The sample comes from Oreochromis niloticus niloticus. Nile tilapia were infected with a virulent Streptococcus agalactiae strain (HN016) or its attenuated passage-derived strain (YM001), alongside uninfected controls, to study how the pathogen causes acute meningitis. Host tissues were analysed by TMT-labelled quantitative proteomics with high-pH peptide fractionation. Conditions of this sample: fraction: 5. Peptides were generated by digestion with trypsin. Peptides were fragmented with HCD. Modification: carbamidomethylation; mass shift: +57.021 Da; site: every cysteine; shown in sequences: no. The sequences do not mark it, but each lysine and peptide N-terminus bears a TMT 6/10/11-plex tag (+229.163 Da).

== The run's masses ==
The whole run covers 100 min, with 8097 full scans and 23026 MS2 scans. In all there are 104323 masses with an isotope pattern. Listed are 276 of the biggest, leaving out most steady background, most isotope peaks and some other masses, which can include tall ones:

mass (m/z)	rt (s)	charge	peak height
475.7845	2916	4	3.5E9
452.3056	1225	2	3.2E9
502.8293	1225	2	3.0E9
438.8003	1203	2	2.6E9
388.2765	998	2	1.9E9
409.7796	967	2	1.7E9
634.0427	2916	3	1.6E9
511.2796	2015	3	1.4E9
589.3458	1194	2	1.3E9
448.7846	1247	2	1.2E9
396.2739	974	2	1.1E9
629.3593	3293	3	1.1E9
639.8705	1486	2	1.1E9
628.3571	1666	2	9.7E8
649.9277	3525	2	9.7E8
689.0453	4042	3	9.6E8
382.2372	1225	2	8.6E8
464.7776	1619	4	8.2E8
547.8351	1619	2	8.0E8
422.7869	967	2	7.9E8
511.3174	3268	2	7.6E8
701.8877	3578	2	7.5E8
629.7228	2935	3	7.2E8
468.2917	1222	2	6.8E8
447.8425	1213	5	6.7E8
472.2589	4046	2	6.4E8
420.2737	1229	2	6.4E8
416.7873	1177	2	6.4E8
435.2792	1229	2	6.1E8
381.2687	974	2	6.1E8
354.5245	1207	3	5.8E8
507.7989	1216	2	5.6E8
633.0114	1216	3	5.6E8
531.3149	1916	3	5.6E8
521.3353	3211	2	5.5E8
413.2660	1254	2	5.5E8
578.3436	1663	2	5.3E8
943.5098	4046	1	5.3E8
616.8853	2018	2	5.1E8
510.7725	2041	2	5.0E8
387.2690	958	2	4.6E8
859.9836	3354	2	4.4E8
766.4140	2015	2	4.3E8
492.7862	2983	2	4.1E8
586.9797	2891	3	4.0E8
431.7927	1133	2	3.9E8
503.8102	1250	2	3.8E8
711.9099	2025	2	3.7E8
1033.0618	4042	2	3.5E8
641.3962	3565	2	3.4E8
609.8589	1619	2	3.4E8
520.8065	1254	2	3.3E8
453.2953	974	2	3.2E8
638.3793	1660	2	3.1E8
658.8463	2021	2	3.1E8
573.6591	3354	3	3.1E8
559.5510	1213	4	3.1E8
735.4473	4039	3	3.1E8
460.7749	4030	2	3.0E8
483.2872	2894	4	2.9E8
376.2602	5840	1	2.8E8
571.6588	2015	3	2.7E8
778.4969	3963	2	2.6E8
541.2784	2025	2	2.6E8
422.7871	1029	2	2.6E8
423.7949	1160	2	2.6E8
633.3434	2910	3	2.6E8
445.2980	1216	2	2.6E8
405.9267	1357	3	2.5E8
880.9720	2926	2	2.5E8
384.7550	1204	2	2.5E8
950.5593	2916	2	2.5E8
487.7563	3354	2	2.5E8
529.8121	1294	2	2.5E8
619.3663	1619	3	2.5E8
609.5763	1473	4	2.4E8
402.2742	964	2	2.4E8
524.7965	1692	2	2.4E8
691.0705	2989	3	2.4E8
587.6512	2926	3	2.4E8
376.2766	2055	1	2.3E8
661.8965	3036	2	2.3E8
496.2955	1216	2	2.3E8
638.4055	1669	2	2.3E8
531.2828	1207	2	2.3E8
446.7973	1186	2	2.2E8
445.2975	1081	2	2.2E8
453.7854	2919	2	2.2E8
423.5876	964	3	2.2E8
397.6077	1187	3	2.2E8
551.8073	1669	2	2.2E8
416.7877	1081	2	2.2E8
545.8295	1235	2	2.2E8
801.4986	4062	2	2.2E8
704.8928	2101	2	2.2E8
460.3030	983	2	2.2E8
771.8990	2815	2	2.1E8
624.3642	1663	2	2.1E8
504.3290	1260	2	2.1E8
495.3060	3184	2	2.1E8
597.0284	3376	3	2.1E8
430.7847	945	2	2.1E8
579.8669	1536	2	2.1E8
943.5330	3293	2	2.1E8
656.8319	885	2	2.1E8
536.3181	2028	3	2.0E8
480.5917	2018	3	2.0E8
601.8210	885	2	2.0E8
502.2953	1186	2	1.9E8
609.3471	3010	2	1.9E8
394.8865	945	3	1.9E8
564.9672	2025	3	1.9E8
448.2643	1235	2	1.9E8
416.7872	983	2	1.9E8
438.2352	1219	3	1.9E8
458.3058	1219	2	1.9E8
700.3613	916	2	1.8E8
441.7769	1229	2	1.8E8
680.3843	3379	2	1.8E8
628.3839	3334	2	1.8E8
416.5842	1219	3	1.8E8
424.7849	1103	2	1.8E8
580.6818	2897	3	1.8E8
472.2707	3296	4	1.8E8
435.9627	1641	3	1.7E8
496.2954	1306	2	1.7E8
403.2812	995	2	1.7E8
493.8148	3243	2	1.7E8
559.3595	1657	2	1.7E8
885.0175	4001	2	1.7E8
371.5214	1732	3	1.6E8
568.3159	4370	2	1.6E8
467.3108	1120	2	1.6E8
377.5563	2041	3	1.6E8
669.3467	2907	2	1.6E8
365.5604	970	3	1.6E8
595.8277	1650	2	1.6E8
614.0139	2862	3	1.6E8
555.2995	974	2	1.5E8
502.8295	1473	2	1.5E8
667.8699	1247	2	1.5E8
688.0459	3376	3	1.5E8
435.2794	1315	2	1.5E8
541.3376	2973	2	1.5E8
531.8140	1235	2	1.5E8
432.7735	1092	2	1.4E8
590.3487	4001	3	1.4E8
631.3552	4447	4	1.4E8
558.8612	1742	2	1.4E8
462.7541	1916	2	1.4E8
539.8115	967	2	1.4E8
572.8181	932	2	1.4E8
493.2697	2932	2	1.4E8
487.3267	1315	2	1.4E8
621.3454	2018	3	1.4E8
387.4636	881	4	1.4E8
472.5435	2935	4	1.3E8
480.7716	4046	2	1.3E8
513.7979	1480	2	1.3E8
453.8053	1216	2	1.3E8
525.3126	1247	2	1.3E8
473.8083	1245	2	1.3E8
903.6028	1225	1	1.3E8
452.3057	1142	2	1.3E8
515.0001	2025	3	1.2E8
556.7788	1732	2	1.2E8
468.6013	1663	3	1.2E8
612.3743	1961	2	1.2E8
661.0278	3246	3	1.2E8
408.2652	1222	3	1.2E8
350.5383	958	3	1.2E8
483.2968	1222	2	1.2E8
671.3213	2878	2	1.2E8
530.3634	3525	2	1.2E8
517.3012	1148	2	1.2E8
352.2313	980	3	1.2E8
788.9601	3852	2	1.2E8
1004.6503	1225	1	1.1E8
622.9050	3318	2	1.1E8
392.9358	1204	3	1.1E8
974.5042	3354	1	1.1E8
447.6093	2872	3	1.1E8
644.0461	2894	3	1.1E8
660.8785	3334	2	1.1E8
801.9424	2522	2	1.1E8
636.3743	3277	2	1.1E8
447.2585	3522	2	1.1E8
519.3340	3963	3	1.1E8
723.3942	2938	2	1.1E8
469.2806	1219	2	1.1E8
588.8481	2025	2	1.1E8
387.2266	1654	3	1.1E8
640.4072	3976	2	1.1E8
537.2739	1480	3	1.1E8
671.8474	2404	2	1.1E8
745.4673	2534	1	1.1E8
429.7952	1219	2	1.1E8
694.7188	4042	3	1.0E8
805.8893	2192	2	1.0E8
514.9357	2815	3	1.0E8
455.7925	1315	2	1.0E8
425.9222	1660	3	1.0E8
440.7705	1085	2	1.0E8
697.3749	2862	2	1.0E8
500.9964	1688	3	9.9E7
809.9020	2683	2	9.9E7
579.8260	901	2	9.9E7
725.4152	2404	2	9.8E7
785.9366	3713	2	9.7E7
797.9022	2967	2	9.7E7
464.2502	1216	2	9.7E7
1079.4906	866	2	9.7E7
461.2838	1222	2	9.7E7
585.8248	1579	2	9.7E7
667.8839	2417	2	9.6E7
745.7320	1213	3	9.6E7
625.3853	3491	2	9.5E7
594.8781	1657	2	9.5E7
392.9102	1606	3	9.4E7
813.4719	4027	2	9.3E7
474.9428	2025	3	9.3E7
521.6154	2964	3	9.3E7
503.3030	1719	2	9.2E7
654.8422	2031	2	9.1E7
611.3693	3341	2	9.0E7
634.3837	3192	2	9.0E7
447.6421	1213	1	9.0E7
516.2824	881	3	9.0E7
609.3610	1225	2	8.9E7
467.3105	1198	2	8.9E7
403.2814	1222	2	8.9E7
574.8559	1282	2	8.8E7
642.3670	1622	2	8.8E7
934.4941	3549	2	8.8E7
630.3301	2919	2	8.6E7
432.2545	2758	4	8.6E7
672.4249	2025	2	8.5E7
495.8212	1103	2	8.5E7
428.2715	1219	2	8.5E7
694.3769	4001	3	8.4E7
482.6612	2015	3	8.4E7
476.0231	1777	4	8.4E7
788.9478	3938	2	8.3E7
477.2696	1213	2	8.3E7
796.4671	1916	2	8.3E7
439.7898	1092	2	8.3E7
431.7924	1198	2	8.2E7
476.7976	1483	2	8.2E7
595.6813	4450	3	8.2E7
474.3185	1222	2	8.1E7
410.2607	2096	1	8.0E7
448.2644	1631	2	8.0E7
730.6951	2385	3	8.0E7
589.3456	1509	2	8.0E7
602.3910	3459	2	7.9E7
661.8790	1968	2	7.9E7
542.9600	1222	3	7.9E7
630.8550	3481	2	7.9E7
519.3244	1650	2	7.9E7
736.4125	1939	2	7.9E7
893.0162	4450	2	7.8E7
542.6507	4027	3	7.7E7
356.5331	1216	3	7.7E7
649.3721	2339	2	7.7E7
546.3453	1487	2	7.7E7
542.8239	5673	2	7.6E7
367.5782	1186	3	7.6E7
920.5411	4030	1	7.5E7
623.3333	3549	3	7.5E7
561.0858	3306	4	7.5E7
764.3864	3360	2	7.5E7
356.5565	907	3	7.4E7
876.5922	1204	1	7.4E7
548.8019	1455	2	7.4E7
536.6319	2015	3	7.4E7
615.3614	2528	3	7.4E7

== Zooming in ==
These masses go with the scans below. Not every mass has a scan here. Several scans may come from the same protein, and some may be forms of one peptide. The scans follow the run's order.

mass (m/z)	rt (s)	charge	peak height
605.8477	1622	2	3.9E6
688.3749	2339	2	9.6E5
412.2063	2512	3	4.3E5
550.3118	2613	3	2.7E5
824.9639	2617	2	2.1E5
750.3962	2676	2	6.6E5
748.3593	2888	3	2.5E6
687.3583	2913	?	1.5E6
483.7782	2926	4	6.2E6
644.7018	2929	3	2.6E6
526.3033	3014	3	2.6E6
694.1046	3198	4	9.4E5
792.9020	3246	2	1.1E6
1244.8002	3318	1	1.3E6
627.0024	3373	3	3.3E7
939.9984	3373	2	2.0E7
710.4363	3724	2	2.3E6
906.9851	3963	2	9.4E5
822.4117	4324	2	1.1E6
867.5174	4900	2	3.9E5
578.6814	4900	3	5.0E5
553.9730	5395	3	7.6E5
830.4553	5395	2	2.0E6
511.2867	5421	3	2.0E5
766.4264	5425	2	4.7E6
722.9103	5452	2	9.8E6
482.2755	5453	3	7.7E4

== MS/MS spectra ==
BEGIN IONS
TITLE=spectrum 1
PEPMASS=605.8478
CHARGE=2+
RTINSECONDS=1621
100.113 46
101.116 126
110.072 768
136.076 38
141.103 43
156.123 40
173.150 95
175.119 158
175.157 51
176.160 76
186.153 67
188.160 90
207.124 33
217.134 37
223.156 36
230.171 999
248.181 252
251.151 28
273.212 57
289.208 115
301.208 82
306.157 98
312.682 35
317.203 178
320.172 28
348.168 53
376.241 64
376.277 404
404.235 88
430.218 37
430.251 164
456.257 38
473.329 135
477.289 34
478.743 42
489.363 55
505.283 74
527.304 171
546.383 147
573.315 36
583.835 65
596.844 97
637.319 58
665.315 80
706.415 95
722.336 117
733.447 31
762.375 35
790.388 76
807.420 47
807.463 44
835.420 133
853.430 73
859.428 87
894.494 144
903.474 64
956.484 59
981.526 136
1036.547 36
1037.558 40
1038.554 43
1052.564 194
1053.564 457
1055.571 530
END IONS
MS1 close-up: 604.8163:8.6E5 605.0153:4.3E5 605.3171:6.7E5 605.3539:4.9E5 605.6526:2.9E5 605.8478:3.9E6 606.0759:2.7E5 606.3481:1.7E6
Sequence: SSTCGLK
Estimated confidence: 99%
Could also be: nothing close
Protein: Ig-like domain-containing protein (A0A669D4L9)
What each peak is: y1 +K = 376.277, y2 +L = 489.363, y3 +G = 546.383, y4 +C = 706.415, y5 +T = 807.463, y6 +S = 894.494, b1 +S = 317.203, b2 +S = 404.235, b3 +T = 505.283, b4 +C = 665.315, b5 +G = 722.336, b6 +L = 835.420, a1 = 289.208, a2 = 376.241, a3 = 477.289, a4 = 637.319, a6 = 807.420, precursor-H2O(2+) = 596.844, cleaved tag = 230.171
Probably mixed in: AEPPPHPPSVNASER (3+, m/z 605.32): y1 = 175.119, b2 = 430.251, b3 = 527.304, y7 = 762.375, y8 = 859.428, y9 = 956.484

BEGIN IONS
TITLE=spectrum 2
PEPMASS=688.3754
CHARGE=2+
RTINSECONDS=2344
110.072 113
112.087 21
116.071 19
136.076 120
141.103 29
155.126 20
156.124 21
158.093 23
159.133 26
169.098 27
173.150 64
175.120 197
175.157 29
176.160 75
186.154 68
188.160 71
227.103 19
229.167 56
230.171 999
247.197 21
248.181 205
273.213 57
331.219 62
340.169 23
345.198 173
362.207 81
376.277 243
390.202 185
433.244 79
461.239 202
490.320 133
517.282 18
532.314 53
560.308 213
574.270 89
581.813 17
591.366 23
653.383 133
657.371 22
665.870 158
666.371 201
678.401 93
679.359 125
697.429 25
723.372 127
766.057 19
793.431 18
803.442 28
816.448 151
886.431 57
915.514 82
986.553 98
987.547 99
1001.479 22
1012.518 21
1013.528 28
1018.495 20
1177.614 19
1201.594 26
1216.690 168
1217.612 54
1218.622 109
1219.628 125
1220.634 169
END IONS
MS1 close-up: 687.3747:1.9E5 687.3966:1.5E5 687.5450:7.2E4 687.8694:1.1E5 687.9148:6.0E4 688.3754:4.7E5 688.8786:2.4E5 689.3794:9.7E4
Sequence: CAVYYNK
Estimated confidence: 99%
Could also be: nothing close
Protein: Elongation factor 1-beta (FARSB, I3KYT1)
What each peak is: y1 +K = 376.277, y2 +N = 490.320, y3 +Y = 653.383, y4 +Y = 816.448, y5 +V = 915.514, y6 +A = 986.553, b1 +C = 390.202, b2 +A = 461.239, b3 +V = 560.308, b4 +Y = 723.372, b5 +Y = 886.431, a1 = 362.207, a2 = 433.244, a3 = 532.314, imm. Y = 136.076, cleaved tag = 230.171

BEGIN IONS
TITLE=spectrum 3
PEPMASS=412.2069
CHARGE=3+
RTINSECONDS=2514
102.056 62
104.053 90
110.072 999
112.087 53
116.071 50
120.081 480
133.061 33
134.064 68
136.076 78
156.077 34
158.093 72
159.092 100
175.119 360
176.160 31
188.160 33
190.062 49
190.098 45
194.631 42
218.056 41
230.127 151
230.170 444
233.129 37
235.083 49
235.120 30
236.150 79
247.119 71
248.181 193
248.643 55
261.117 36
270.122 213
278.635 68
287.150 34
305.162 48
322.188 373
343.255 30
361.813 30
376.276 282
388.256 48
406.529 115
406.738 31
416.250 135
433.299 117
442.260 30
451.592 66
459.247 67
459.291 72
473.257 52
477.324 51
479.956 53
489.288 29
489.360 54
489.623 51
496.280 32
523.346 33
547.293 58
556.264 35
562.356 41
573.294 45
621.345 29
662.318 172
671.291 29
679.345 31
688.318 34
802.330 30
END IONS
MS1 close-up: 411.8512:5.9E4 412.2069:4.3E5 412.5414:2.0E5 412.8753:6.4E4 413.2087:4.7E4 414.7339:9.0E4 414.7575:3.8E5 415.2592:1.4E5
Sequence: WMDNHFR
Estimated confidence: 99%
Could also be: nothing close
Protein: Glucose-6-phosphate isomerase (GPI, I3KPD3)
What each peak is: y1 +R = 175.119, y2 +F = 322.188, y3 +H = 459.247, y3(2+) = 230.127, y4 +N = 573.294, y4(2+) = 287.150, y5 +D = 688.318, b1 +W = 416.250, b2 +M = 547.293, b3 +D = 662.318, y1-NH3 = 158.093, y2-NH3 = 305.162, y4-NH3 = 556.264, y4-NH3(2+) = 278.635, y5-NH3 = 671.291, y6-NH3 = 802.330, a1 = 388.256, precursor-NH3(3+) = 406.529, imm. M = 104.053, imm. H = 110.072, imm. R-NH3 = 112.087, imm. F = 120.081, imm. W = 159.092, cleaved tag = 230.170

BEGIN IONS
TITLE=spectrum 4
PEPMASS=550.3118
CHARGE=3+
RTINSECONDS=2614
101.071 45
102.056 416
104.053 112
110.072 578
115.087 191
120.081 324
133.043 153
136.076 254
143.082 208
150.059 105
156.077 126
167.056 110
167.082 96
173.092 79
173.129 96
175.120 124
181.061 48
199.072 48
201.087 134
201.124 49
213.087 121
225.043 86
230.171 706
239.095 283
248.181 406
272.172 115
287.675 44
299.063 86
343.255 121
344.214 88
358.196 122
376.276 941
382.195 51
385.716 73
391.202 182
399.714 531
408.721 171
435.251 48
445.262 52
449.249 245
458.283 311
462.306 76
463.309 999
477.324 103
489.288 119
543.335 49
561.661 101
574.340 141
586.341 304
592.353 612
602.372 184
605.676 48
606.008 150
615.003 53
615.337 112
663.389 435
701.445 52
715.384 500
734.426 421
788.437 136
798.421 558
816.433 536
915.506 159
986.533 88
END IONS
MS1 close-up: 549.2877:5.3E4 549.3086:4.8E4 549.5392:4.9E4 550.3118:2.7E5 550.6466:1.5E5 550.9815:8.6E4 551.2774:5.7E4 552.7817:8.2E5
Sequence: LDQETVAAESK
Estimated confidence: 99%
Could also be: nothing close
Protein: Ras-related protein Rab (RAB32, I3K6W0)
What each peak is: y1 +K = 376.276, y2 +S = 463.309, y3 +E = 592.353, y4 +A = 663.389, y5 +A = 734.426, b1 +L = 343.255, b2 +D = 458.283, b3 +Q = 586.341, b4 +E = 715.384, b5 +T = 816.433, b6 +V = 915.506, b7 +A = 986.533, y3-H2O = 574.340, y3-H2O(2+) = 287.675, b5-H2O = 798.421, a5 = 788.437, int(AA-CO) = 115.087, int(AA) = 143.082, int(AE-CO) = 173.092, int(TV-CO) = 173.129, int(AE) = 201.087, int(TV) = 201.124, imm. Q = 101.071, imm. E = 102.056, cleaved tag = 230.171

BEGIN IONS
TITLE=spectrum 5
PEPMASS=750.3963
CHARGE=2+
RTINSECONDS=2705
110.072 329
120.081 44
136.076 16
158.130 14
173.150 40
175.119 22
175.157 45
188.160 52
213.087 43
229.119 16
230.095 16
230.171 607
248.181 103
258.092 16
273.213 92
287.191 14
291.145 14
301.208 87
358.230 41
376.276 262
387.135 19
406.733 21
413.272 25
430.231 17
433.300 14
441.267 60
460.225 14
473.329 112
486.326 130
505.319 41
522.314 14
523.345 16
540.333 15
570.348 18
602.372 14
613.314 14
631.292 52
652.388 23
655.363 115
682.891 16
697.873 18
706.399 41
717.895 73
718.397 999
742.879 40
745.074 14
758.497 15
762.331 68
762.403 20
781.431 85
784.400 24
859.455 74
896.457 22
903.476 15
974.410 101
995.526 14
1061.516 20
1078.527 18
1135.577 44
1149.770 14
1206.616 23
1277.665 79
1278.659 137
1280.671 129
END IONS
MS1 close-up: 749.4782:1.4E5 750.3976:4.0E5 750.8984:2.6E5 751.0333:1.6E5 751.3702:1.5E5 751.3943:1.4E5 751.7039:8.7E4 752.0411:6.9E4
Sequence: AGM(ox)VDEFEK
Estimated confidence: 99%
Could also be: nothing close
Protein: ATP synthase subunit d, mitochondrial (ATP5PD, I3J116)
What each peak is: y1 +K = 376.276, y2 +E = 505.319, y3 +F = 652.388, y4 +E = 781.431, y5 +D = 896.457, y6 +V = 995.526, b1 +A = 301.208, b2 +G = 358.230, b3-CH4SO = 441.267, b4-CH4SO = 540.333, b5-CH4SO = 655.363, b6-CH4SO = 784.400, a1 = 273.213, precursor-CH4SO(2+) = 718.397, imm. F = 120.081, cleaved tag = 230.171
Probably mixed in: DDGNMPDIPAHPCEPK (3+, m/z 751.03): b2 = 460.225, y2 = 473.329, y3 = 602.372, b4 = 631.292, b5 = 762.331, y4 = 762.403, y5 = 859.455, b7 = 974.410

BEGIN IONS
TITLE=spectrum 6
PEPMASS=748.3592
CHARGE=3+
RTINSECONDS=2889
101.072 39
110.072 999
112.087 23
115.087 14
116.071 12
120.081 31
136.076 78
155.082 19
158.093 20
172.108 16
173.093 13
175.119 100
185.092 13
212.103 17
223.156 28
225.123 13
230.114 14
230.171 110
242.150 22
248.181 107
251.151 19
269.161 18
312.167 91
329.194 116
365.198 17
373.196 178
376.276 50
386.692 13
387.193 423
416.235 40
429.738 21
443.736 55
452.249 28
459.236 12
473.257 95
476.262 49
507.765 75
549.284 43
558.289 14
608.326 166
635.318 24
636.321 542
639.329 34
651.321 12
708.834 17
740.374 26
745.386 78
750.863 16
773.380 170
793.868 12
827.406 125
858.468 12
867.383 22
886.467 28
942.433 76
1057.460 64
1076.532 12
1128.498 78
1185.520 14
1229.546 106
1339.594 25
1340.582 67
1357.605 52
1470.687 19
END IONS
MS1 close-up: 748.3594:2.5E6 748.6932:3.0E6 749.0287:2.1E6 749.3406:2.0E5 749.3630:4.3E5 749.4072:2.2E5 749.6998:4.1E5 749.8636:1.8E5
Sequence: GEGYHIQTADDSTYFPGR
Estimated confidence: 99%
Could also be: nothing close
Protein: Elongation factor 1-beta (FARSB, I3KYT1)
What each peak is: y1 +R = 175.119, y3 +PG = 329.194, y4 +F = 476.262, y5 +Y = 639.329, y6 +T = 740.374, y7 +S = 827.406, y8 +D = 942.433, y9 +D = 1057.460, y10 +A = 1128.498, y11 +T = 1229.546, y12 +Q = 1357.605, y13 +I = 1470.687, b2 +GE = 416.235, b3 +G = 473.257, b4 +Y = 636.321, b5 +H = 773.380, b5(2+) = 387.193, b6 +I = 886.467, b6(2+) = 443.736, b7(2+) +Q = 507.765, b8(2+) +T = 558.289, b10(2+) +AD = 651.321, b11(2+) +D = 708.834, y1-NH3 = 158.093, y3-NH3 = 312.167, y4-NH3 = 459.236, y12-H2O = 1339.594, y12-NH3 = 1340.582, b8-H2O(2+) = 549.284, b13-H2O(2+) = 793.868, a4 = 608.326, a5 = 745.386, a6 = 858.468, int(PG) = 155.082, int(TA) = 173.093, int(QT-H2O) = 212.103, int(HI-CO) = 223.156, int(QT) = 230.114, int(IQ) = 242.150, int(HI) = 251.151, imm. Q = 101.072, imm. H = 110.072, imm. R-NH3 = 112.087, imm. F = 120.081, imm. Y = 136.076, cleaved tag = 230.171

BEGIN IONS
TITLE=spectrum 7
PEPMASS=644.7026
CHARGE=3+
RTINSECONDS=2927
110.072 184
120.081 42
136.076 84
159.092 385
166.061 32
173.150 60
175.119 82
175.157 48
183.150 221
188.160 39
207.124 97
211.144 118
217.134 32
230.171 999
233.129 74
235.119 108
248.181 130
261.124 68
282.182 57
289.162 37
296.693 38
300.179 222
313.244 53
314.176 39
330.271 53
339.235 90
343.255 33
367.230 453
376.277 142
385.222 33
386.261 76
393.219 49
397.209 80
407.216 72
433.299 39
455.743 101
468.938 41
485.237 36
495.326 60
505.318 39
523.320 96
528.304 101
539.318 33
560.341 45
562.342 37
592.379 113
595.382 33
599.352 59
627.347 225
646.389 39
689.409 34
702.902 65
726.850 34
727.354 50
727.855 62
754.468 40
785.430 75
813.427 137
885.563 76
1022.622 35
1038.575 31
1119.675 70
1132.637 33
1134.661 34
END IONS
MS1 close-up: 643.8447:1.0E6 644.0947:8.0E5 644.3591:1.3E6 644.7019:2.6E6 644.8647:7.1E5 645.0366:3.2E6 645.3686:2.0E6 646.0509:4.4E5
Sequence: HPYWPHKPIADL
Estimated confidence: 99%
Could also be: nothing close
Protein: ATP synthase subunit d, mitochondrial (ATP5PD, I3J116)
What each peak is: y5 = 528.304, y6 +K = 885.563, y7 +H = 1022.622, y8 +P = 1119.675, y8(2+) = 560.341, b1 +H = 367.230, b3 +PY = 627.347, b3(2+) = 314.176, b4 +W = 813.427, b4(2+) = 407.216, b5(2+) +P = 455.743, b7(2+) +HK = 702.902, a1 = 339.235, a3 = 599.352, a4 = 785.430, int(PIA) = 282.182, int(PIAD) = 397.209, int(PHK) = 592.379, int(PYWPHK) = 1038.575, imm. H = 110.072, imm. Y = 136.076, imm. W = 159.092, cleaved tag = 230.171

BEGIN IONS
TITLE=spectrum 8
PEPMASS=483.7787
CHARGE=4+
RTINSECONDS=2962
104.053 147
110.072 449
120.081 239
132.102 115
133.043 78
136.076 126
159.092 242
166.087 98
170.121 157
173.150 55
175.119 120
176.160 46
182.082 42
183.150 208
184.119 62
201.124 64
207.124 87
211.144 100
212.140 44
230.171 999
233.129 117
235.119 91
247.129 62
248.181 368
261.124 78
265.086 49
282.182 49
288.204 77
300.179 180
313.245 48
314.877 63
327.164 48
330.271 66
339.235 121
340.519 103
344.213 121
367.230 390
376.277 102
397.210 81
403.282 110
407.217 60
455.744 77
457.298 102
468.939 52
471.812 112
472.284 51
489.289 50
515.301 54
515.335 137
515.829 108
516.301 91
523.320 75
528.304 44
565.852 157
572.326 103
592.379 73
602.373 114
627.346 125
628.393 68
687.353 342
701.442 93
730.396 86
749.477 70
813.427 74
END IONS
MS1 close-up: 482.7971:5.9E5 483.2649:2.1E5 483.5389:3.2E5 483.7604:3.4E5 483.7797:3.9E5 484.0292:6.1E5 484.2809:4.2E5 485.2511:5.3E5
The same neutral mass as scan 7, at another charge. Shared peaks include that scan's b1, b3, b4, b4(2+), b5(2+) and y5.
Sequence: HPYWPHKPIADL
Estimated confidence: 99%
Could also be: nothing close
Protein: ATP synthase subunit d, mitochondrial (ATP5PD, I3J116)
What each peak is: y1 +L = 132.102, y2 +D = 247.129, y5 +PIA = 528.304, b1 +H = 367.230, b1(2+) = 184.119, b3 +PY = 627.346, b4 +W = 813.427, b4(2+) = 407.217, b5(2+) +P = 455.744, b7(3+) +HK = 468.939, a1 = 339.235, int(PIA) = 282.182, int(PIAD) = 397.210, int(PHK) = 592.379, imm. H = 110.072, imm. Y = 136.076, imm. W = 159.092, cleaved tag = 230.171

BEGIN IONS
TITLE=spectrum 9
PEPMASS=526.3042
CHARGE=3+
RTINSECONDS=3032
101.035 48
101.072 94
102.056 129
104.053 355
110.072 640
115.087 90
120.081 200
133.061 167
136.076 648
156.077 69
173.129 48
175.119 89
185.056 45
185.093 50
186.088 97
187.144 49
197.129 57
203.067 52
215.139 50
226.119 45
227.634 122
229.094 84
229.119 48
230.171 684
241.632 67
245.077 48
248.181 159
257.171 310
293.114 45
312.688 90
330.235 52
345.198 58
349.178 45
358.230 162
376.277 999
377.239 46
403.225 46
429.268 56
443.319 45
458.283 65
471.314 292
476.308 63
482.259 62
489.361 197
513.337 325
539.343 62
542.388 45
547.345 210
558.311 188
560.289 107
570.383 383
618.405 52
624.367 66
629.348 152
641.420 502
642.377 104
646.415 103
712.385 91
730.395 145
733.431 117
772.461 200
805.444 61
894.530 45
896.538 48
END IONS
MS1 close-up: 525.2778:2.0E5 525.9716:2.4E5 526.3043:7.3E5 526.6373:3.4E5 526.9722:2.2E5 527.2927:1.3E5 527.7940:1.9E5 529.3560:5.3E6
Sequence: GALVAMYEHK
Estimated confidence: 99%
Could also be: nothing close
Protein: Glucose-6-phosphate isomerase (GPI, I3KPD3)
What each peak is: y1 +K = 376.277, y2 +H = 513.337, y2(2+) = 257.171, y3 +E = 642.377, y4 +Y = 805.444, y4(2+) = 403.225, b2 +GA = 358.230, b3 +L = 471.314, b4 +V = 570.383, b5 +A = 641.420, b6 +M = 772.461, y3-H2O = 624.367, y3-H2O(2+) = 312.688, a2 = 330.235, a3 = 443.319, a4 = 542.388, int(YE) = 293.114, imm. E = 102.056, imm. M = 104.053, imm. H = 110.072, imm. Y = 136.076, cleaved tag = 230.171

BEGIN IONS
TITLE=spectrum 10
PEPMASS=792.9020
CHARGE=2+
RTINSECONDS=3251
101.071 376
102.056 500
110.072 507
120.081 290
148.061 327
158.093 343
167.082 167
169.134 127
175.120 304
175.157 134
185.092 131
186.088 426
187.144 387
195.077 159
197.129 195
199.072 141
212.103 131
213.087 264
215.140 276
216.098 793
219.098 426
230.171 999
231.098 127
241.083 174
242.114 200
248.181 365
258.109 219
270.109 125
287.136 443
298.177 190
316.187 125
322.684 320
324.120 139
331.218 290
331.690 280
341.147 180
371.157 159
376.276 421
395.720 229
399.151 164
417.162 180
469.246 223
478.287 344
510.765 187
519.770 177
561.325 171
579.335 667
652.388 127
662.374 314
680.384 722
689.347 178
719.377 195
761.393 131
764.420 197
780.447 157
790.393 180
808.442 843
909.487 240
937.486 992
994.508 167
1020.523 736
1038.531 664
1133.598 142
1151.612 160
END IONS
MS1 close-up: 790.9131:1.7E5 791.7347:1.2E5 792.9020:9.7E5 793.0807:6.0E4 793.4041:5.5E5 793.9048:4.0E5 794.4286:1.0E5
Sequence: TFTTQETITNAE
Estimated confidence: 99%
Could also be: nothing close
Protein: Glucose-6-phosphate isomerase (GPI, I3KPD3)
What each peak is: y1 +E = 148.061, y2 +A = 219.098, b1 +T = 331.218, b2 +F = 478.287, b3 +T = 579.335, b4 +T = 680.384, b5 +Q = 808.442, b6 +E = 937.486, b7 +T = 1038.531, b8 +I = 1151.612, y4-NH3 = 417.162, b3-H2O = 561.325, b4-H2O = 662.374, b7-H2O = 1020.523, b8-H2O = 1133.598, a4 = 652.388, a5 = 780.447, a6 = 909.487, int(TNA) = 287.136, int(TIT-H2O) = 298.177, int(TIT) = 316.187, imm. Q = 101.071, imm. E = 102.056, imm. F = 120.081, cleaved tag = 230.171

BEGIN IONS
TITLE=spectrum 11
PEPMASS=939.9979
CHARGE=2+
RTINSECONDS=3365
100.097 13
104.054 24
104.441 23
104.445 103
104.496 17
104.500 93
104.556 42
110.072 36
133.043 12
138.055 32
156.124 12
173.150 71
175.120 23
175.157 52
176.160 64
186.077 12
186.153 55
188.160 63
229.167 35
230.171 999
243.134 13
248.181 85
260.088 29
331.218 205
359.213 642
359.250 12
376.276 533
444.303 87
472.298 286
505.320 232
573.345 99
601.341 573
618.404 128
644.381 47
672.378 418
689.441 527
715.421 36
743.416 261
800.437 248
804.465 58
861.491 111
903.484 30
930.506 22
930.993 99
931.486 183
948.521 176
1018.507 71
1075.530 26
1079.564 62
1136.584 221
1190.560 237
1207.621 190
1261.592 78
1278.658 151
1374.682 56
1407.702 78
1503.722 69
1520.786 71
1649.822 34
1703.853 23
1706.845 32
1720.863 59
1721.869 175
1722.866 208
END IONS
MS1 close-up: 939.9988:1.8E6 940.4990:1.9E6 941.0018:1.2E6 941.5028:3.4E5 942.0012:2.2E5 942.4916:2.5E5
Sequence: ELEAAGMSGDALEK
Estimated confidence: 99%
Could also be: nothing close
Protein: Glucose-6-phosphate isomerase (GPI, I3KPD3)
What each peak is: y1 +K = 376.276, y2 +E = 505.320, y3 +L = 618.404, y4 +A = 689.441, y5 +D = 804.465, y6 +G = 861.491, y7 +S = 948.521, y8 +M = 1079.564, y9 +G = 1136.584, y10 +A = 1207.621, y11 +A = 1278.658, y12 +E = 1407.702, y13 +L = 1520.786, b1 +E = 359.213, b2 +L = 472.298, b3 +E = 601.341, b4 +A = 672.378, b5 +A = 743.416, b6 +G = 800.437, b7 +M = 931.486, b8 +S = 1018.507, b9 +G = 1075.530, b10 +D = 1190.560, b11 +A = 1261.592, b12 +L = 1374.682, b13 +E = 1503.722, y1-NH3 = 359.250, y7-H2O = 930.506, a1 = 331.218, a2 = 444.303, a3 = 573.345, a4 = 644.381, a5 = 715.421, a7 = 903.484, precursor-H2O(2+) = 930.993, int(LE) = 243.134, int(SGD) = 260.088, imm. M = 104.054, cleaved tag = 230.171

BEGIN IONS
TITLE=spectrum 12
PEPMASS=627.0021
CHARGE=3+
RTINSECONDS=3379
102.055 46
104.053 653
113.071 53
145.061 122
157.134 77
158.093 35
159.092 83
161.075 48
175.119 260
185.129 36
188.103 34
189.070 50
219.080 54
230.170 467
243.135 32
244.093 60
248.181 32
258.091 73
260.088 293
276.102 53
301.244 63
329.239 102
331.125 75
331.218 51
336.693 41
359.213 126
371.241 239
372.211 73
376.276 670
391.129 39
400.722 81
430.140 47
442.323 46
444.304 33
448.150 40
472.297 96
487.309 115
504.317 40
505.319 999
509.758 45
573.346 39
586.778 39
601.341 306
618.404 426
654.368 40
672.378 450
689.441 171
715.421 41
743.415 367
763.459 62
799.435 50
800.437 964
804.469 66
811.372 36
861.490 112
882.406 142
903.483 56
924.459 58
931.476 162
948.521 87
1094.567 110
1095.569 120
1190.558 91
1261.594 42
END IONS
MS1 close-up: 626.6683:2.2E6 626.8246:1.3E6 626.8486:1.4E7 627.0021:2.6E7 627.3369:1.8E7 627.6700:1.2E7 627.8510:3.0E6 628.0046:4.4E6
The same neutral mass as scan 11, in a different charge state and at about the same time. Recurring here: that scan's b11, y1, y2, y3, y4, y5, y6 and y7.
Sequence: ELEAAGMSGDALEK
Estimated confidence: 99%
Could also be: nothing close
Protein: Glucose-6-phosphate isomerase (GPI, I3KPD3)
What each peak is: y1 +K = 376.276, y2 +E = 505.319, y3 +L = 618.404, y4 +A = 689.441, y5 +D = 804.469, y6 +G = 861.490, y7 +S = 948.521, b1 +E = 359.213, b2 +L = 472.297, b3 +E = 601.341, b4 +A = 672.378, b5 +A = 743.415, b6 +G = 800.437, b7 +M = 931.476, b10 +SGD = 1190.558, b11 +A = 1261.594, y2-H2O = 487.309, b4-H2O = 654.368, a1 = 331.218, a2 = 444.304, a3 = 573.346, a5 = 715.421, a7 = 903.483, int(SG) = 145.061, int(AL-CO) = 157.134, int(GM-CO) = 161.075, int(AL) = 185.129, int(GM) = 189.070, int(MS) = 219.080, int(LE) = 243.135, int(GDA) = 244.093, int(GMS-H2O) = 258.091, int(SGD) = 260.088, int(GMS) = 276.102, int(SGDA) = 331.125, int(MSGD) = 391.129, imm. E = 102.055, imm. M = 104.053, cleaved tag = 230.170

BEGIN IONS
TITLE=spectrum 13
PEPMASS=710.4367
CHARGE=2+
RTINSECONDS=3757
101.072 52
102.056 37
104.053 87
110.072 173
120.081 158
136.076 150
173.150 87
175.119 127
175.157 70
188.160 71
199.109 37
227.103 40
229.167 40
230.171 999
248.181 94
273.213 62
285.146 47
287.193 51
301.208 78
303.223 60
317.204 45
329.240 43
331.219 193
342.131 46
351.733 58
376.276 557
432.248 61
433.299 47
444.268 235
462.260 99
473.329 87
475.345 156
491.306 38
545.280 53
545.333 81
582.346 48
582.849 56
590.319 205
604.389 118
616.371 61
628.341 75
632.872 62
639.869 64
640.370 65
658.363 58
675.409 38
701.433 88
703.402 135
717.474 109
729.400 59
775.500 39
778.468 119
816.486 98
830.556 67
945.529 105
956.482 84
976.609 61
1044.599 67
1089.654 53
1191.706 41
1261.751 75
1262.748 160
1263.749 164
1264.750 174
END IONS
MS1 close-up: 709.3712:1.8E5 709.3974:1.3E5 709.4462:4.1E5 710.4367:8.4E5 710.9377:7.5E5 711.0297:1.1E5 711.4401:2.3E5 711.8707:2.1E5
Sequence: TMQLLEVK
Estimated confidence: 99%
Could also be: nothing close
Protein: Elongation factor 1-beta (FARSB, I3KYT1)
What each peak is: y1 +K = 376.276, y2 +V = 475.345, y3 +E = 604.389, y4 +L = 717.474, y5 +L = 830.556, y7 +MQ = 1089.654, y7(2+) = 545.333, b1 +T = 331.219, b2 +M = 462.260, b3 +Q = 590.319, b4 +L = 703.402, b5 +L = 816.486, b6 +E = 945.529, b7 +V = 1044.599, a1 = 303.223, a4 = 675.409, precursor-H2O(2+) = 701.433, imm. Q = 101.072, imm. E = 102.056, imm. M = 104.053, cleaved tag = 230.171

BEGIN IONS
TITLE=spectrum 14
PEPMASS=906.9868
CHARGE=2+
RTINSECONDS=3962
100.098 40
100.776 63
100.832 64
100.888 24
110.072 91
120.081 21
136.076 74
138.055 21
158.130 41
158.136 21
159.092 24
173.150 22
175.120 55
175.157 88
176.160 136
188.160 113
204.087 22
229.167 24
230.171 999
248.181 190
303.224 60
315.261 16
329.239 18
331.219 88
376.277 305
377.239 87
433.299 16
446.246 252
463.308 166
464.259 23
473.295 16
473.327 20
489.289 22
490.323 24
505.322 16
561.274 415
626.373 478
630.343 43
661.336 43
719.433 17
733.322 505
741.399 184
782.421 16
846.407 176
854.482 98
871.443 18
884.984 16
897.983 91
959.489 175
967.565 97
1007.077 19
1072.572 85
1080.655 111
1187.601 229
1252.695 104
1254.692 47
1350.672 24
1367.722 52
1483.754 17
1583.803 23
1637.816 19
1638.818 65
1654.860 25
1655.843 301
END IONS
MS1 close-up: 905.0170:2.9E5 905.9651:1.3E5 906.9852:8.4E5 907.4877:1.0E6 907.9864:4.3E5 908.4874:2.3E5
Sequence: TDDGDILIDYSK
Estimated confidence: 99%
Could also be: nothing close
Protein: Glucose-6-phosphate isomerase (GPI, I3KPD3)
What each peak is: y1 +K = 376.277, y2 +S = 463.308, y3 +Y = 626.373, y4 +D = 741.399, y5 +I = 854.482, y6 +L = 967.565, y7 +I = 1080.655, y9 +GD = 1252.695, y10 +D = 1367.722, b1 +T = 331.219, b2 +D = 446.246, b3 +D = 561.274, b5 +GD = 733.322, b6 +I = 846.407, b7 +L = 959.489, b8 +I = 1072.572, b9 +D = 1187.601, b10 +Y = 1350.672, a1 = 303.224, precursor-H2O(2+) = 897.983, imm. Y = 136.076, cleaved tag = 230.171

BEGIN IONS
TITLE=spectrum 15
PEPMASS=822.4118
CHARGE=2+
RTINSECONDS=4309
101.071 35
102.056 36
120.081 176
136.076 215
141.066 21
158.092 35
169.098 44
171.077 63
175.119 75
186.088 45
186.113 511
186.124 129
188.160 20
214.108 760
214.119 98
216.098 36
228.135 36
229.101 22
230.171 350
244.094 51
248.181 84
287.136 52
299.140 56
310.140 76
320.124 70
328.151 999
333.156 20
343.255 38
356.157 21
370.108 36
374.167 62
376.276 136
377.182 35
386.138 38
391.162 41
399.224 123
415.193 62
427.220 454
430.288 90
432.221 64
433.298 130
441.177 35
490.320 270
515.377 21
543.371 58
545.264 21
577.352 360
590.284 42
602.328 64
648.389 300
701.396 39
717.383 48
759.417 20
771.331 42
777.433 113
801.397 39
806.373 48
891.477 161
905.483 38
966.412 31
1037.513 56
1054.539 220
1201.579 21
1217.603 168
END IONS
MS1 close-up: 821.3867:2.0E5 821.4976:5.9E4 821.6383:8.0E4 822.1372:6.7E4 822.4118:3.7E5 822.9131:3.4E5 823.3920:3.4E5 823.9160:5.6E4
Sequence: no reliable match

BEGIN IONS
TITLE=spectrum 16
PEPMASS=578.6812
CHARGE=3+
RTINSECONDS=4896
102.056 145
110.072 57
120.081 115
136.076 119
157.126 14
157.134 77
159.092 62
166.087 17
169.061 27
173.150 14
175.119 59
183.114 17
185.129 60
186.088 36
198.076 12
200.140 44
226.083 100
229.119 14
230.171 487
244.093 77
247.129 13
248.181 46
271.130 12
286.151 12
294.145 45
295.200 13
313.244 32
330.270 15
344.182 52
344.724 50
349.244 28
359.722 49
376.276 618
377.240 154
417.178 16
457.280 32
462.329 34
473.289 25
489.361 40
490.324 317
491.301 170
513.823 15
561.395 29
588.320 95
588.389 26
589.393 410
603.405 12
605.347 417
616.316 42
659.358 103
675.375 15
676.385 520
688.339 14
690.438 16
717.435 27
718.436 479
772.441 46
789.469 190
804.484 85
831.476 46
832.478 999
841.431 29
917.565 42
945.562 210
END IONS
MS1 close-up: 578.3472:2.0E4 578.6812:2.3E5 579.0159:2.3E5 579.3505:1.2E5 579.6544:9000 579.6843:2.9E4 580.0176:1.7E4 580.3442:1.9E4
Sequence: FLVENILANDK
Estimated confidence: 99%
Could also be: nothing close
Protein: Ras-related protein Rab (RAB32, I3K6W0)
What each peak is: y1 +K = 376.276, y2 +D = 491.301, y3 +N = 605.347, y4 +A = 676.385, y5 +L = 789.469, b1 +F = 377.240, b2 +L = 490.324, b3 +V = 589.393, b4 +E = 718.436, b5 +N = 832.478, b6 +I = 945.562, y2-H2O = 473.289, y3-NH3 = 588.320, y4-NH3 = 659.358, y5-NH3 = 772.441, a1 = 349.244, a2 = 462.329, a3 = 561.395, a4 = 690.438, a5 = 804.484, a6 = 917.565, int(LA-CO) = 157.134, int(LA) = 185.129, int(AN) = 186.088, int(EN-H2O) = 226.083, int(VE) = 229.119, int(EN) = 244.093, imm. E = 102.056, imm. F = 120.081, cleaved tag = 230.171

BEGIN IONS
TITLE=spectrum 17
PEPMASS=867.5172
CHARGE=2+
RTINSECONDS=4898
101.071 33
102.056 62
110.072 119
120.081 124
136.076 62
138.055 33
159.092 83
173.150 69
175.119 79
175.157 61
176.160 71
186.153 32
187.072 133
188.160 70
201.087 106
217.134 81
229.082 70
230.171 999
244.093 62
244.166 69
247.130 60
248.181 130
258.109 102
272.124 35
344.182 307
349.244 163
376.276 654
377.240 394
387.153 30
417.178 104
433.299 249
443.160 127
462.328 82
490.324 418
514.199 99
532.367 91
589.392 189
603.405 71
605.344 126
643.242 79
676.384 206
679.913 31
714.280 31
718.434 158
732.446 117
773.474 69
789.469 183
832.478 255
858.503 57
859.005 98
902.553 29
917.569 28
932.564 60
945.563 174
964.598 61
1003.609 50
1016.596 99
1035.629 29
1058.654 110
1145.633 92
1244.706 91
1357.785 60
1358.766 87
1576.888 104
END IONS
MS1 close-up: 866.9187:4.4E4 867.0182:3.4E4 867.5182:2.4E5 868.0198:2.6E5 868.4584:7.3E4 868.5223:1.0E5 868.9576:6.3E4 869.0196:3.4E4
The same neutral mass as scan 16, in a different charge state and at about the same time. Shared peaks include scan 16's b3, b4, b5, b6, y1, y3, y4 and y5.
Sequence: FLVENILANDK
Estimated confidence: 99%
Could also be: nothing close
Protein: Ras-related protein Rab (RAB32, I3K6W0)
What each peak is: y1 +K = 376.276, y3 +ND = 605.344, y4 +A = 676.384, y5 +L = 789.469, y6 +I = 902.553, y7 +N = 1016.596, y8 +E = 1145.633, y9 +V = 1244.706, y10 +L = 1357.785, b1 +F = 377.240, b2 +L = 490.324, b3 +V = 589.392, b4 +E = 718.434, b5 +N = 832.478, b6 +I = 945.563, b7 +L = 1058.654, b10 +AND = 1358.766, a1 = 349.244, a2 = 462.328, a6 = 917.569, precursor-H2O(2+) = 858.503, precursor-NH3(2+) = 859.005, int(EN) = 244.093, imm. E = 102.056, imm. F = 120.081, cleaved tag = 230.171

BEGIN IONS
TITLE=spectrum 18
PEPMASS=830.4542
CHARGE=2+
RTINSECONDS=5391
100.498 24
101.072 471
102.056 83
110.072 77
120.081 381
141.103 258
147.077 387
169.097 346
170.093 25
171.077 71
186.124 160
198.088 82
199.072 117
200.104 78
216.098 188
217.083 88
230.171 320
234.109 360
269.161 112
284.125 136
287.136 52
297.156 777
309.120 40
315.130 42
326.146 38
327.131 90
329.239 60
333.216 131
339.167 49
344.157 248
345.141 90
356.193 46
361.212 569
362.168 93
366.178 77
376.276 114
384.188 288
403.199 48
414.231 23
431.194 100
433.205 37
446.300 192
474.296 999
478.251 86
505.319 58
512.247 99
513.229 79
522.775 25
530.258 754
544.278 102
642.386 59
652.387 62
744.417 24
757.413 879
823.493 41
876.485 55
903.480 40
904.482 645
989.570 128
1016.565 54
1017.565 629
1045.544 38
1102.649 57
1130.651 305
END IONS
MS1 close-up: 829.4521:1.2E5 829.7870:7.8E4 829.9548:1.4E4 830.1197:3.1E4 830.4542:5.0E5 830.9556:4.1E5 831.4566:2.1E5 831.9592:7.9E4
Sequence: MIPADFLIPAQSQ
Estimated confidence: 99%
Could also be: nothing close
Protein: Glucose-6-phosphate isomerase (GPI, I3KPD3)
What each peak is: y1 +Q = 147.077, y2 +S = 234.109, y3 +Q = 362.168, y4 +A = 433.205, y5 +P = 530.258, b1 +M = 361.212, b2 +I = 474.296, b4 +PA = 642.386, b5 +D = 757.413, b6 +F = 904.482, b7 +L = 1017.565, b8 +I = 1130.651, y2-H2O = 216.098, y2-NH3 = 217.083, y3-H2O = 344.157, y3-NH3 = 345.141, y5-H2O = 512.247, y5-NH3 = 513.229, a1 = 333.216, a2 = 446.300, a6 = 876.485, a7 = 989.570, a8 = 1102.649, int(PA-CO) = 141.103, int(PA) = 169.097, int(AQ) = 200.104, int(PAD) = 284.125, int(AQS) = 287.136, int(PAQ) = 297.156, int(PAQS) = 384.188, int(PADF) = 431.194, int(PADFL) = 544.278, imm. Q = 101.072, imm. F = 120.081, cleaved tag = 230.171

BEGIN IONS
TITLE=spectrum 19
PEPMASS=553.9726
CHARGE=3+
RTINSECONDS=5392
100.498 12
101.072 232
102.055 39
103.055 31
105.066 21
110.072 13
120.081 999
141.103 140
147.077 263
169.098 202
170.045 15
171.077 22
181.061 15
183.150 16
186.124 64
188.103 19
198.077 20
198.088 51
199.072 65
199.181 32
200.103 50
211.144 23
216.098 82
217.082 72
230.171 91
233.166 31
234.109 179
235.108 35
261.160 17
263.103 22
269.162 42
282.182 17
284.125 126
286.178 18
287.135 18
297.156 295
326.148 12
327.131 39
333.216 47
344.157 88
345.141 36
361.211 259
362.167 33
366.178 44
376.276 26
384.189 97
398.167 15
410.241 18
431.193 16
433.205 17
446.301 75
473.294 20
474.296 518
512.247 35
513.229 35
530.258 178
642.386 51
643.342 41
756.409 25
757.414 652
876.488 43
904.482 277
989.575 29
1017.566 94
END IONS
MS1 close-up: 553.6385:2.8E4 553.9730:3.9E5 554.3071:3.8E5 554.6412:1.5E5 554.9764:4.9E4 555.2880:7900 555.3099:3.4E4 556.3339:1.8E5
Same neutral mass as scan 18, at another charge and at about the same time. Shared peaks include scan 18's b5, b6, b7, y1, y2, y3, y4 and y5.
Sequence: MIPADFLIPAQSQ
Estimated confidence: 99%
Could also be: nothing close
Protein: Glucose-6-phosphate isomerase (GPI, I3KPD3)
What each peak is: y1 +Q = 147.077, y2 +S = 234.109, y3 +Q = 362.167, y4 +A = 433.205, y5 +P = 530.258, y6 +I = 643.342, b1 +M = 361.211, b2 +I = 474.296, b4 +PA = 642.386, b5 +D = 757.414, b6 +F = 904.482, b7 +L = 1017.566, y2-H2O = 216.098, y2-NH3 = 217.082, y3-H2O = 344.157, y3-NH3 = 345.141, y5-H2O = 512.247, y5-NH3 = 513.229, a1 = 333.216, a2 = 446.301, a6 = 876.488, a7 = 989.575, int(PA-CO) = 141.103, int(PA) = 169.098, int(IP-CO) = 183.150, int(AQ) = 200.103, int(IP) = 211.144, int(FL-CO) = 233.166, int(DF-CO) = 235.108, int(FL) = 261.160, int(DF) = 263.103, int(IPA) = 282.182, int(PAD) = 284.125, int(AQS) = 287.135, int(PAQ) = 297.156, int(PAQS) = 384.189, int(IPAQ) = 410.241, int(PADF) = 431.193, imm. Q = 101.072, imm. F = 120.081, cleaved tag = 230.171

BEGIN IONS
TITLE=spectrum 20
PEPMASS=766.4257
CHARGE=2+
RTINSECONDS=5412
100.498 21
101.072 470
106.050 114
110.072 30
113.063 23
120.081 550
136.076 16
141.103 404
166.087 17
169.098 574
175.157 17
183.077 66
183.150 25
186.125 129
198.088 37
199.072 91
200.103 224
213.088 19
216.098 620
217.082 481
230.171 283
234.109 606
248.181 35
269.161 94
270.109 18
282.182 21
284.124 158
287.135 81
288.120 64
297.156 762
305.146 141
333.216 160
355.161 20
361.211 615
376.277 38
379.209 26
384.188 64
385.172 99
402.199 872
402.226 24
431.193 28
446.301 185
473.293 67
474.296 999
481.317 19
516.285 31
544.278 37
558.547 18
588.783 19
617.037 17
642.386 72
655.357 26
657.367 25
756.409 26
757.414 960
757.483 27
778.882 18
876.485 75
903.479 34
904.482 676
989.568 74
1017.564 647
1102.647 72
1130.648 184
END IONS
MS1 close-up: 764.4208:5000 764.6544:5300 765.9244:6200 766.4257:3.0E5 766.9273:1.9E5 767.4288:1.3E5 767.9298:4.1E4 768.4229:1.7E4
Against scan 18, this peptide measures about 128.06 Da lighter. Shared peaks include scan 18's b1, b2, b4, b5, b6, b7 and b8. Moved by the same mass: scan 18's y2 to 106.050 (y1 here), y3 to 234.109 (y2 here), y4 to 305.146 (y3 here), y5 to 402.199 (y4 here).
Sequence: MIPADFLIPAQS
Estimated confidence: 99%
Could also be: nothing close
Protein: Glucose-6-phosphate isomerase (GPI, I3KPD3)
What each peak is: y1 +S = 106.050, y2 +Q = 234.109, y3 +A = 305.146, y4 +P = 402.199, b1 +M = 361.211, b2 +I = 474.296, b4 +PA = 642.386, b5 +D = 757.414, b6 +F = 904.482, b7 +L = 1017.564, b8 +I = 1130.648, y2-H2O = 216.098, y2-NH3 = 217.082, y3-H2O = 287.135, y3-NH3 = 288.120, y4-H2O = 384.188, y4-NH3 = 385.172, a1 = 333.216, a2 = 446.301, a6 = 876.485, a7 = 989.568, int(PA-CO) = 141.103, int(PA) = 169.098, int(AQ) = 200.103, int(IPA) = 282.182, int(PAD) = 284.124, int(PAQ) = 297.156, int(PADF) = 431.193, int(PADFL) = 544.278, imm. Q = 101.072, imm. F = 120.081, cleaved tag = 230.171

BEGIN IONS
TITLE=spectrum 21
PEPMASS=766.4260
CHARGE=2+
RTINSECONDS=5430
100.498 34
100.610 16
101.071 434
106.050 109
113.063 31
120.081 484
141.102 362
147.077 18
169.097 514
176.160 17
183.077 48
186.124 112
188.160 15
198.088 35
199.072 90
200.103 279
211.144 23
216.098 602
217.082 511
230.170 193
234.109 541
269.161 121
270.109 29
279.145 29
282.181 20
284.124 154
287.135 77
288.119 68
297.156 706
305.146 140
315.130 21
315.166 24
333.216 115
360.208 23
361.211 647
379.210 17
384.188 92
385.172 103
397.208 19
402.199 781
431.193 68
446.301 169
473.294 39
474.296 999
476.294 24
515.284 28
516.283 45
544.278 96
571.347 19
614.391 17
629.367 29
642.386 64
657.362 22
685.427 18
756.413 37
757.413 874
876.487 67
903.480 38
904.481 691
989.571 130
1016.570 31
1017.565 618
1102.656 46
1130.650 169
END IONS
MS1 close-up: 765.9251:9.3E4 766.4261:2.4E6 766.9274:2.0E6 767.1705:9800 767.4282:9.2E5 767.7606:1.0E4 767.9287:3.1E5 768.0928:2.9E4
Same precursor as scan 20 and at about the same time. Recurring here: scan 20's b5, b6, b7, b8, y1, y2, y3 and y4.
Sequence: MIPADFLIPAQS
Estimated confidence: 99%
Could also be: nothing close
Protein: Glucose-6-phosphate isomerase (GPI, I3KPD3)
What each peak is: y1 +S = 106.050, y2 +Q = 234.109, y3 +A = 305.146, y4 +P = 402.199, y5 +I = 515.284, b1 +M = 361.211, b2 +I = 474.296, b3 +P = 571.347, b4 +A = 642.386, b5 +D = 757.413, b6 +F = 904.481, b7 +L = 1017.565, b8 +I = 1130.650, y2-H2O = 216.098, y2-NH3 = 217.082, y3-H2O = 287.135, y3-NH3 = 288.119, y4-H2O = 384.188, y4-NH3 = 385.172, a1 = 333.216, a2 = 446.301, a4 = 614.391, a6 = 876.487, a7 = 989.571, a8 = 1102.656, int(PA-CO) = 141.102, int(PA) = 169.097, int(AQ) = 200.103, int(IP) = 211.144, int(IPA) = 282.181, int(PAD) = 284.124, int(PAQ) = 297.156, int(IPAD) = 397.208, int(PADF) = 431.193, int(PADFL) = 544.278, int(PADFLI) = 657.362, imm. Q = 101.071, imm. F = 120.081, cleaved tag = 230.170

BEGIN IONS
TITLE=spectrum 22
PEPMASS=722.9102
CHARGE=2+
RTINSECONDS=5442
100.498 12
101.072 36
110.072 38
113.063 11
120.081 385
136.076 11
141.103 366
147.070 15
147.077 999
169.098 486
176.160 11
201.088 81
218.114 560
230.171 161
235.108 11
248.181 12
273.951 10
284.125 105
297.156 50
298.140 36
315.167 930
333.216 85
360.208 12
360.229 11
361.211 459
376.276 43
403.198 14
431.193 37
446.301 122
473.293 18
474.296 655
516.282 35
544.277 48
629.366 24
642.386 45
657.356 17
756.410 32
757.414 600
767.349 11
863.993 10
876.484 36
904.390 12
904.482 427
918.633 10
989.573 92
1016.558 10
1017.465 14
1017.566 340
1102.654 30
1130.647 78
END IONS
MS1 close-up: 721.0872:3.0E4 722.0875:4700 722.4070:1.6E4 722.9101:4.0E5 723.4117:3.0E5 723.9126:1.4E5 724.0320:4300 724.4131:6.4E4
Compared with scan 20, this peptide measures about 87.03 Da lighter. The peaks in common include that scan's b1, b2, b4, b5, b6, b7 and b8. Moved by the same mass: that scan's y2 to 147.077 (y1 here), y3 to 218.114 (y2 here), y4 to 315.167 (y3 here).
Sequence: MIPADFLIPAQ
Estimated confidence: 99%
Could also be: nothing close
Protein: Glucose-6-phosphate isomerase (GPI, I3KPD3)
What each peak is: y1 +Q = 147.077, y2 +A = 218.114, y3 +P = 315.167, b1 +M = 361.211, b2 +I = 474.296, b4 +PA = 642.386, b5 +D = 757.414, b6 +F = 904.482, b7 +L = 1017.566, b8 +I = 1130.647, y2-NH3 = 201.088, y3-H2O = 297.156, y3-NH3 = 298.140, a1 = 333.216, a2 = 446.301, a6 = 876.484, a7 = 989.573, a8 = 1102.654, int(PA-CO) = 141.103, int(PA) = 169.098, int(PAD) = 284.125, int(PADF) = 431.193, int(PADFL) = 544.277, imm. Q = 101.072, imm. F = 120.081, cleaved tag = 230.171

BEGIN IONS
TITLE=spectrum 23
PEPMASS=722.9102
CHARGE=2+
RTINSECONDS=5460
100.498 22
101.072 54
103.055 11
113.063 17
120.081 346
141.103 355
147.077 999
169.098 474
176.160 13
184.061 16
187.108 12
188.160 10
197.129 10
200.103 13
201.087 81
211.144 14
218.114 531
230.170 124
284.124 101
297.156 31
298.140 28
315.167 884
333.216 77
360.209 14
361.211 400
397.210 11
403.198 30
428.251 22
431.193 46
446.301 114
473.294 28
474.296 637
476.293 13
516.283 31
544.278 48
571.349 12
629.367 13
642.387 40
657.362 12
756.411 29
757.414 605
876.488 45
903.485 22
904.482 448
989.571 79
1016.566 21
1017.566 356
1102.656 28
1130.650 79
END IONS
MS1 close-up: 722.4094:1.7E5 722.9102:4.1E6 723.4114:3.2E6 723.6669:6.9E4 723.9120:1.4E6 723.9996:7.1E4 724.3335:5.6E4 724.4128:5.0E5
Same precursor as scan 22 and at about the same time. The peaks in common include scan 22's b4, b5, b6, b7, b8, y1, y2 and y3.
Sequence: MIPADFLIPAQ
Estimated confidence: 99%
Could also be: nothing close
Protein: Glucose-6-phosphate isomerase (GPI, I3KPD3)
What each peak is: y1 +Q = 147.077, y2 +A = 218.114, y3 +P = 315.167, y4 +I = 428.251, b1 +M = 361.211, b2 +I = 474.296, b3 +P = 571.349, b4 +A = 642.387, b5 +D = 757.414, b6 +F = 904.482, b7 +L = 1017.566, b8 +I = 1130.650, y2-H2O = 200.103, y2-NH3 = 201.087, y3-H2O = 297.156, y3-NH3 = 298.140, a1 = 333.216, a2 = 446.301, a6 = 876.488, a7 = 989.571, a8 = 1102.656, int(PA-CO) = 141.103, int(PA) = 169.098, int(IP) = 211.144, int(PAD) = 284.124, int(IPAD) = 397.210, int(PADF) = 431.193, int(PADFL) = 544.278, int(PADFLI) = 657.362, imm. Q = 101.072, imm. F = 120.081, cleaved tag = 230.170

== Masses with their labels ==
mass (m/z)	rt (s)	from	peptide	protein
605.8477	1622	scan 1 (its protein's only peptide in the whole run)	SSTCGLK	Ig-like domain-containing protein (A0A669D4L9) (rests on one peptide)
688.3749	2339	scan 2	CAVYYNK	FARSB
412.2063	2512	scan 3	WMDNHFR	GPI
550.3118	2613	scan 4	LDQETVAAESK	RAB32
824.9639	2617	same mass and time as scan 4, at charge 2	LDQETVAAESK	RAB32
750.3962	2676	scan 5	AGM(ox)VDEFEK	ATP5PD
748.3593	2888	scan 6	GEGYHIQTADDSTYFPGR	FARSB
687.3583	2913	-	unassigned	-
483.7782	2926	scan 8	HPYWPHKPIADL	ATP5PD
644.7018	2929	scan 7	HPYWPHKPIADL	ATP5PD
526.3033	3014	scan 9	GALVAMYEHK	GPI
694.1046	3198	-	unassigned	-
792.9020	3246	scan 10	TFTTQETITNAE	GPI
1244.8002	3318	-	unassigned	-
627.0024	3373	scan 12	ELEAAGMSGDALEK	GPI
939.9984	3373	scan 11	ELEAAGMSGDALEK	GPI
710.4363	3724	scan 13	TMQLLEVK	FARSB
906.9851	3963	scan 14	TDDGDILIDYSK	GPI
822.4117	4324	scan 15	unassigned	-
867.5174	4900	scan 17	FLVENILANDK	RAB32
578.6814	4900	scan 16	FLVENILANDK	RAB32
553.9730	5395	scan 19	MIPADFLIPAQSQ	GPI
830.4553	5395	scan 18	MIPADFLIPAQSQ	GPI
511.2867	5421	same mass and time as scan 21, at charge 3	MIPADFLIPAQS	GPI
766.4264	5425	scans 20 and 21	MIPADFLIPAQS	GPI
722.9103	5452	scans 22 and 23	MIPADFLIPAQ	GPI
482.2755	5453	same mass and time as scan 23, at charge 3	MIPADFLIPAQ	GPI

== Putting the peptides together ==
- Scans 2, 6 and 13: 3 peptides of Elongation factor 1-beta (FARSB, I3KYT1). These scans cover residues 499-505, 519-526 and 530-547 of its 848 residues.
- Scans 3, 9, 10, 11, 12, 14, 18, 19, 20, 21, 22 and 23: 8 peptides of Glucose-6-phosphate isomerase (GPI, I3KPD3). These scans cover residues 45-56, 211-222, 300-306, 399-411, 446-459 and 486-495 of its 552 residues.
- Scans 4, 16 and 17: 2 peptides of Ras-related protein Rab (RAB32, I3K6W0). These scans cover residues 175-185 and 199-209 of its 213 residues.
- Scans 5, 7 and 8: 2 peptides of ATP synthase subunit d, mitochondrial (ATP5PD, I3J116). These scans cover residues 64-72 and 150-161 of its 161 residues.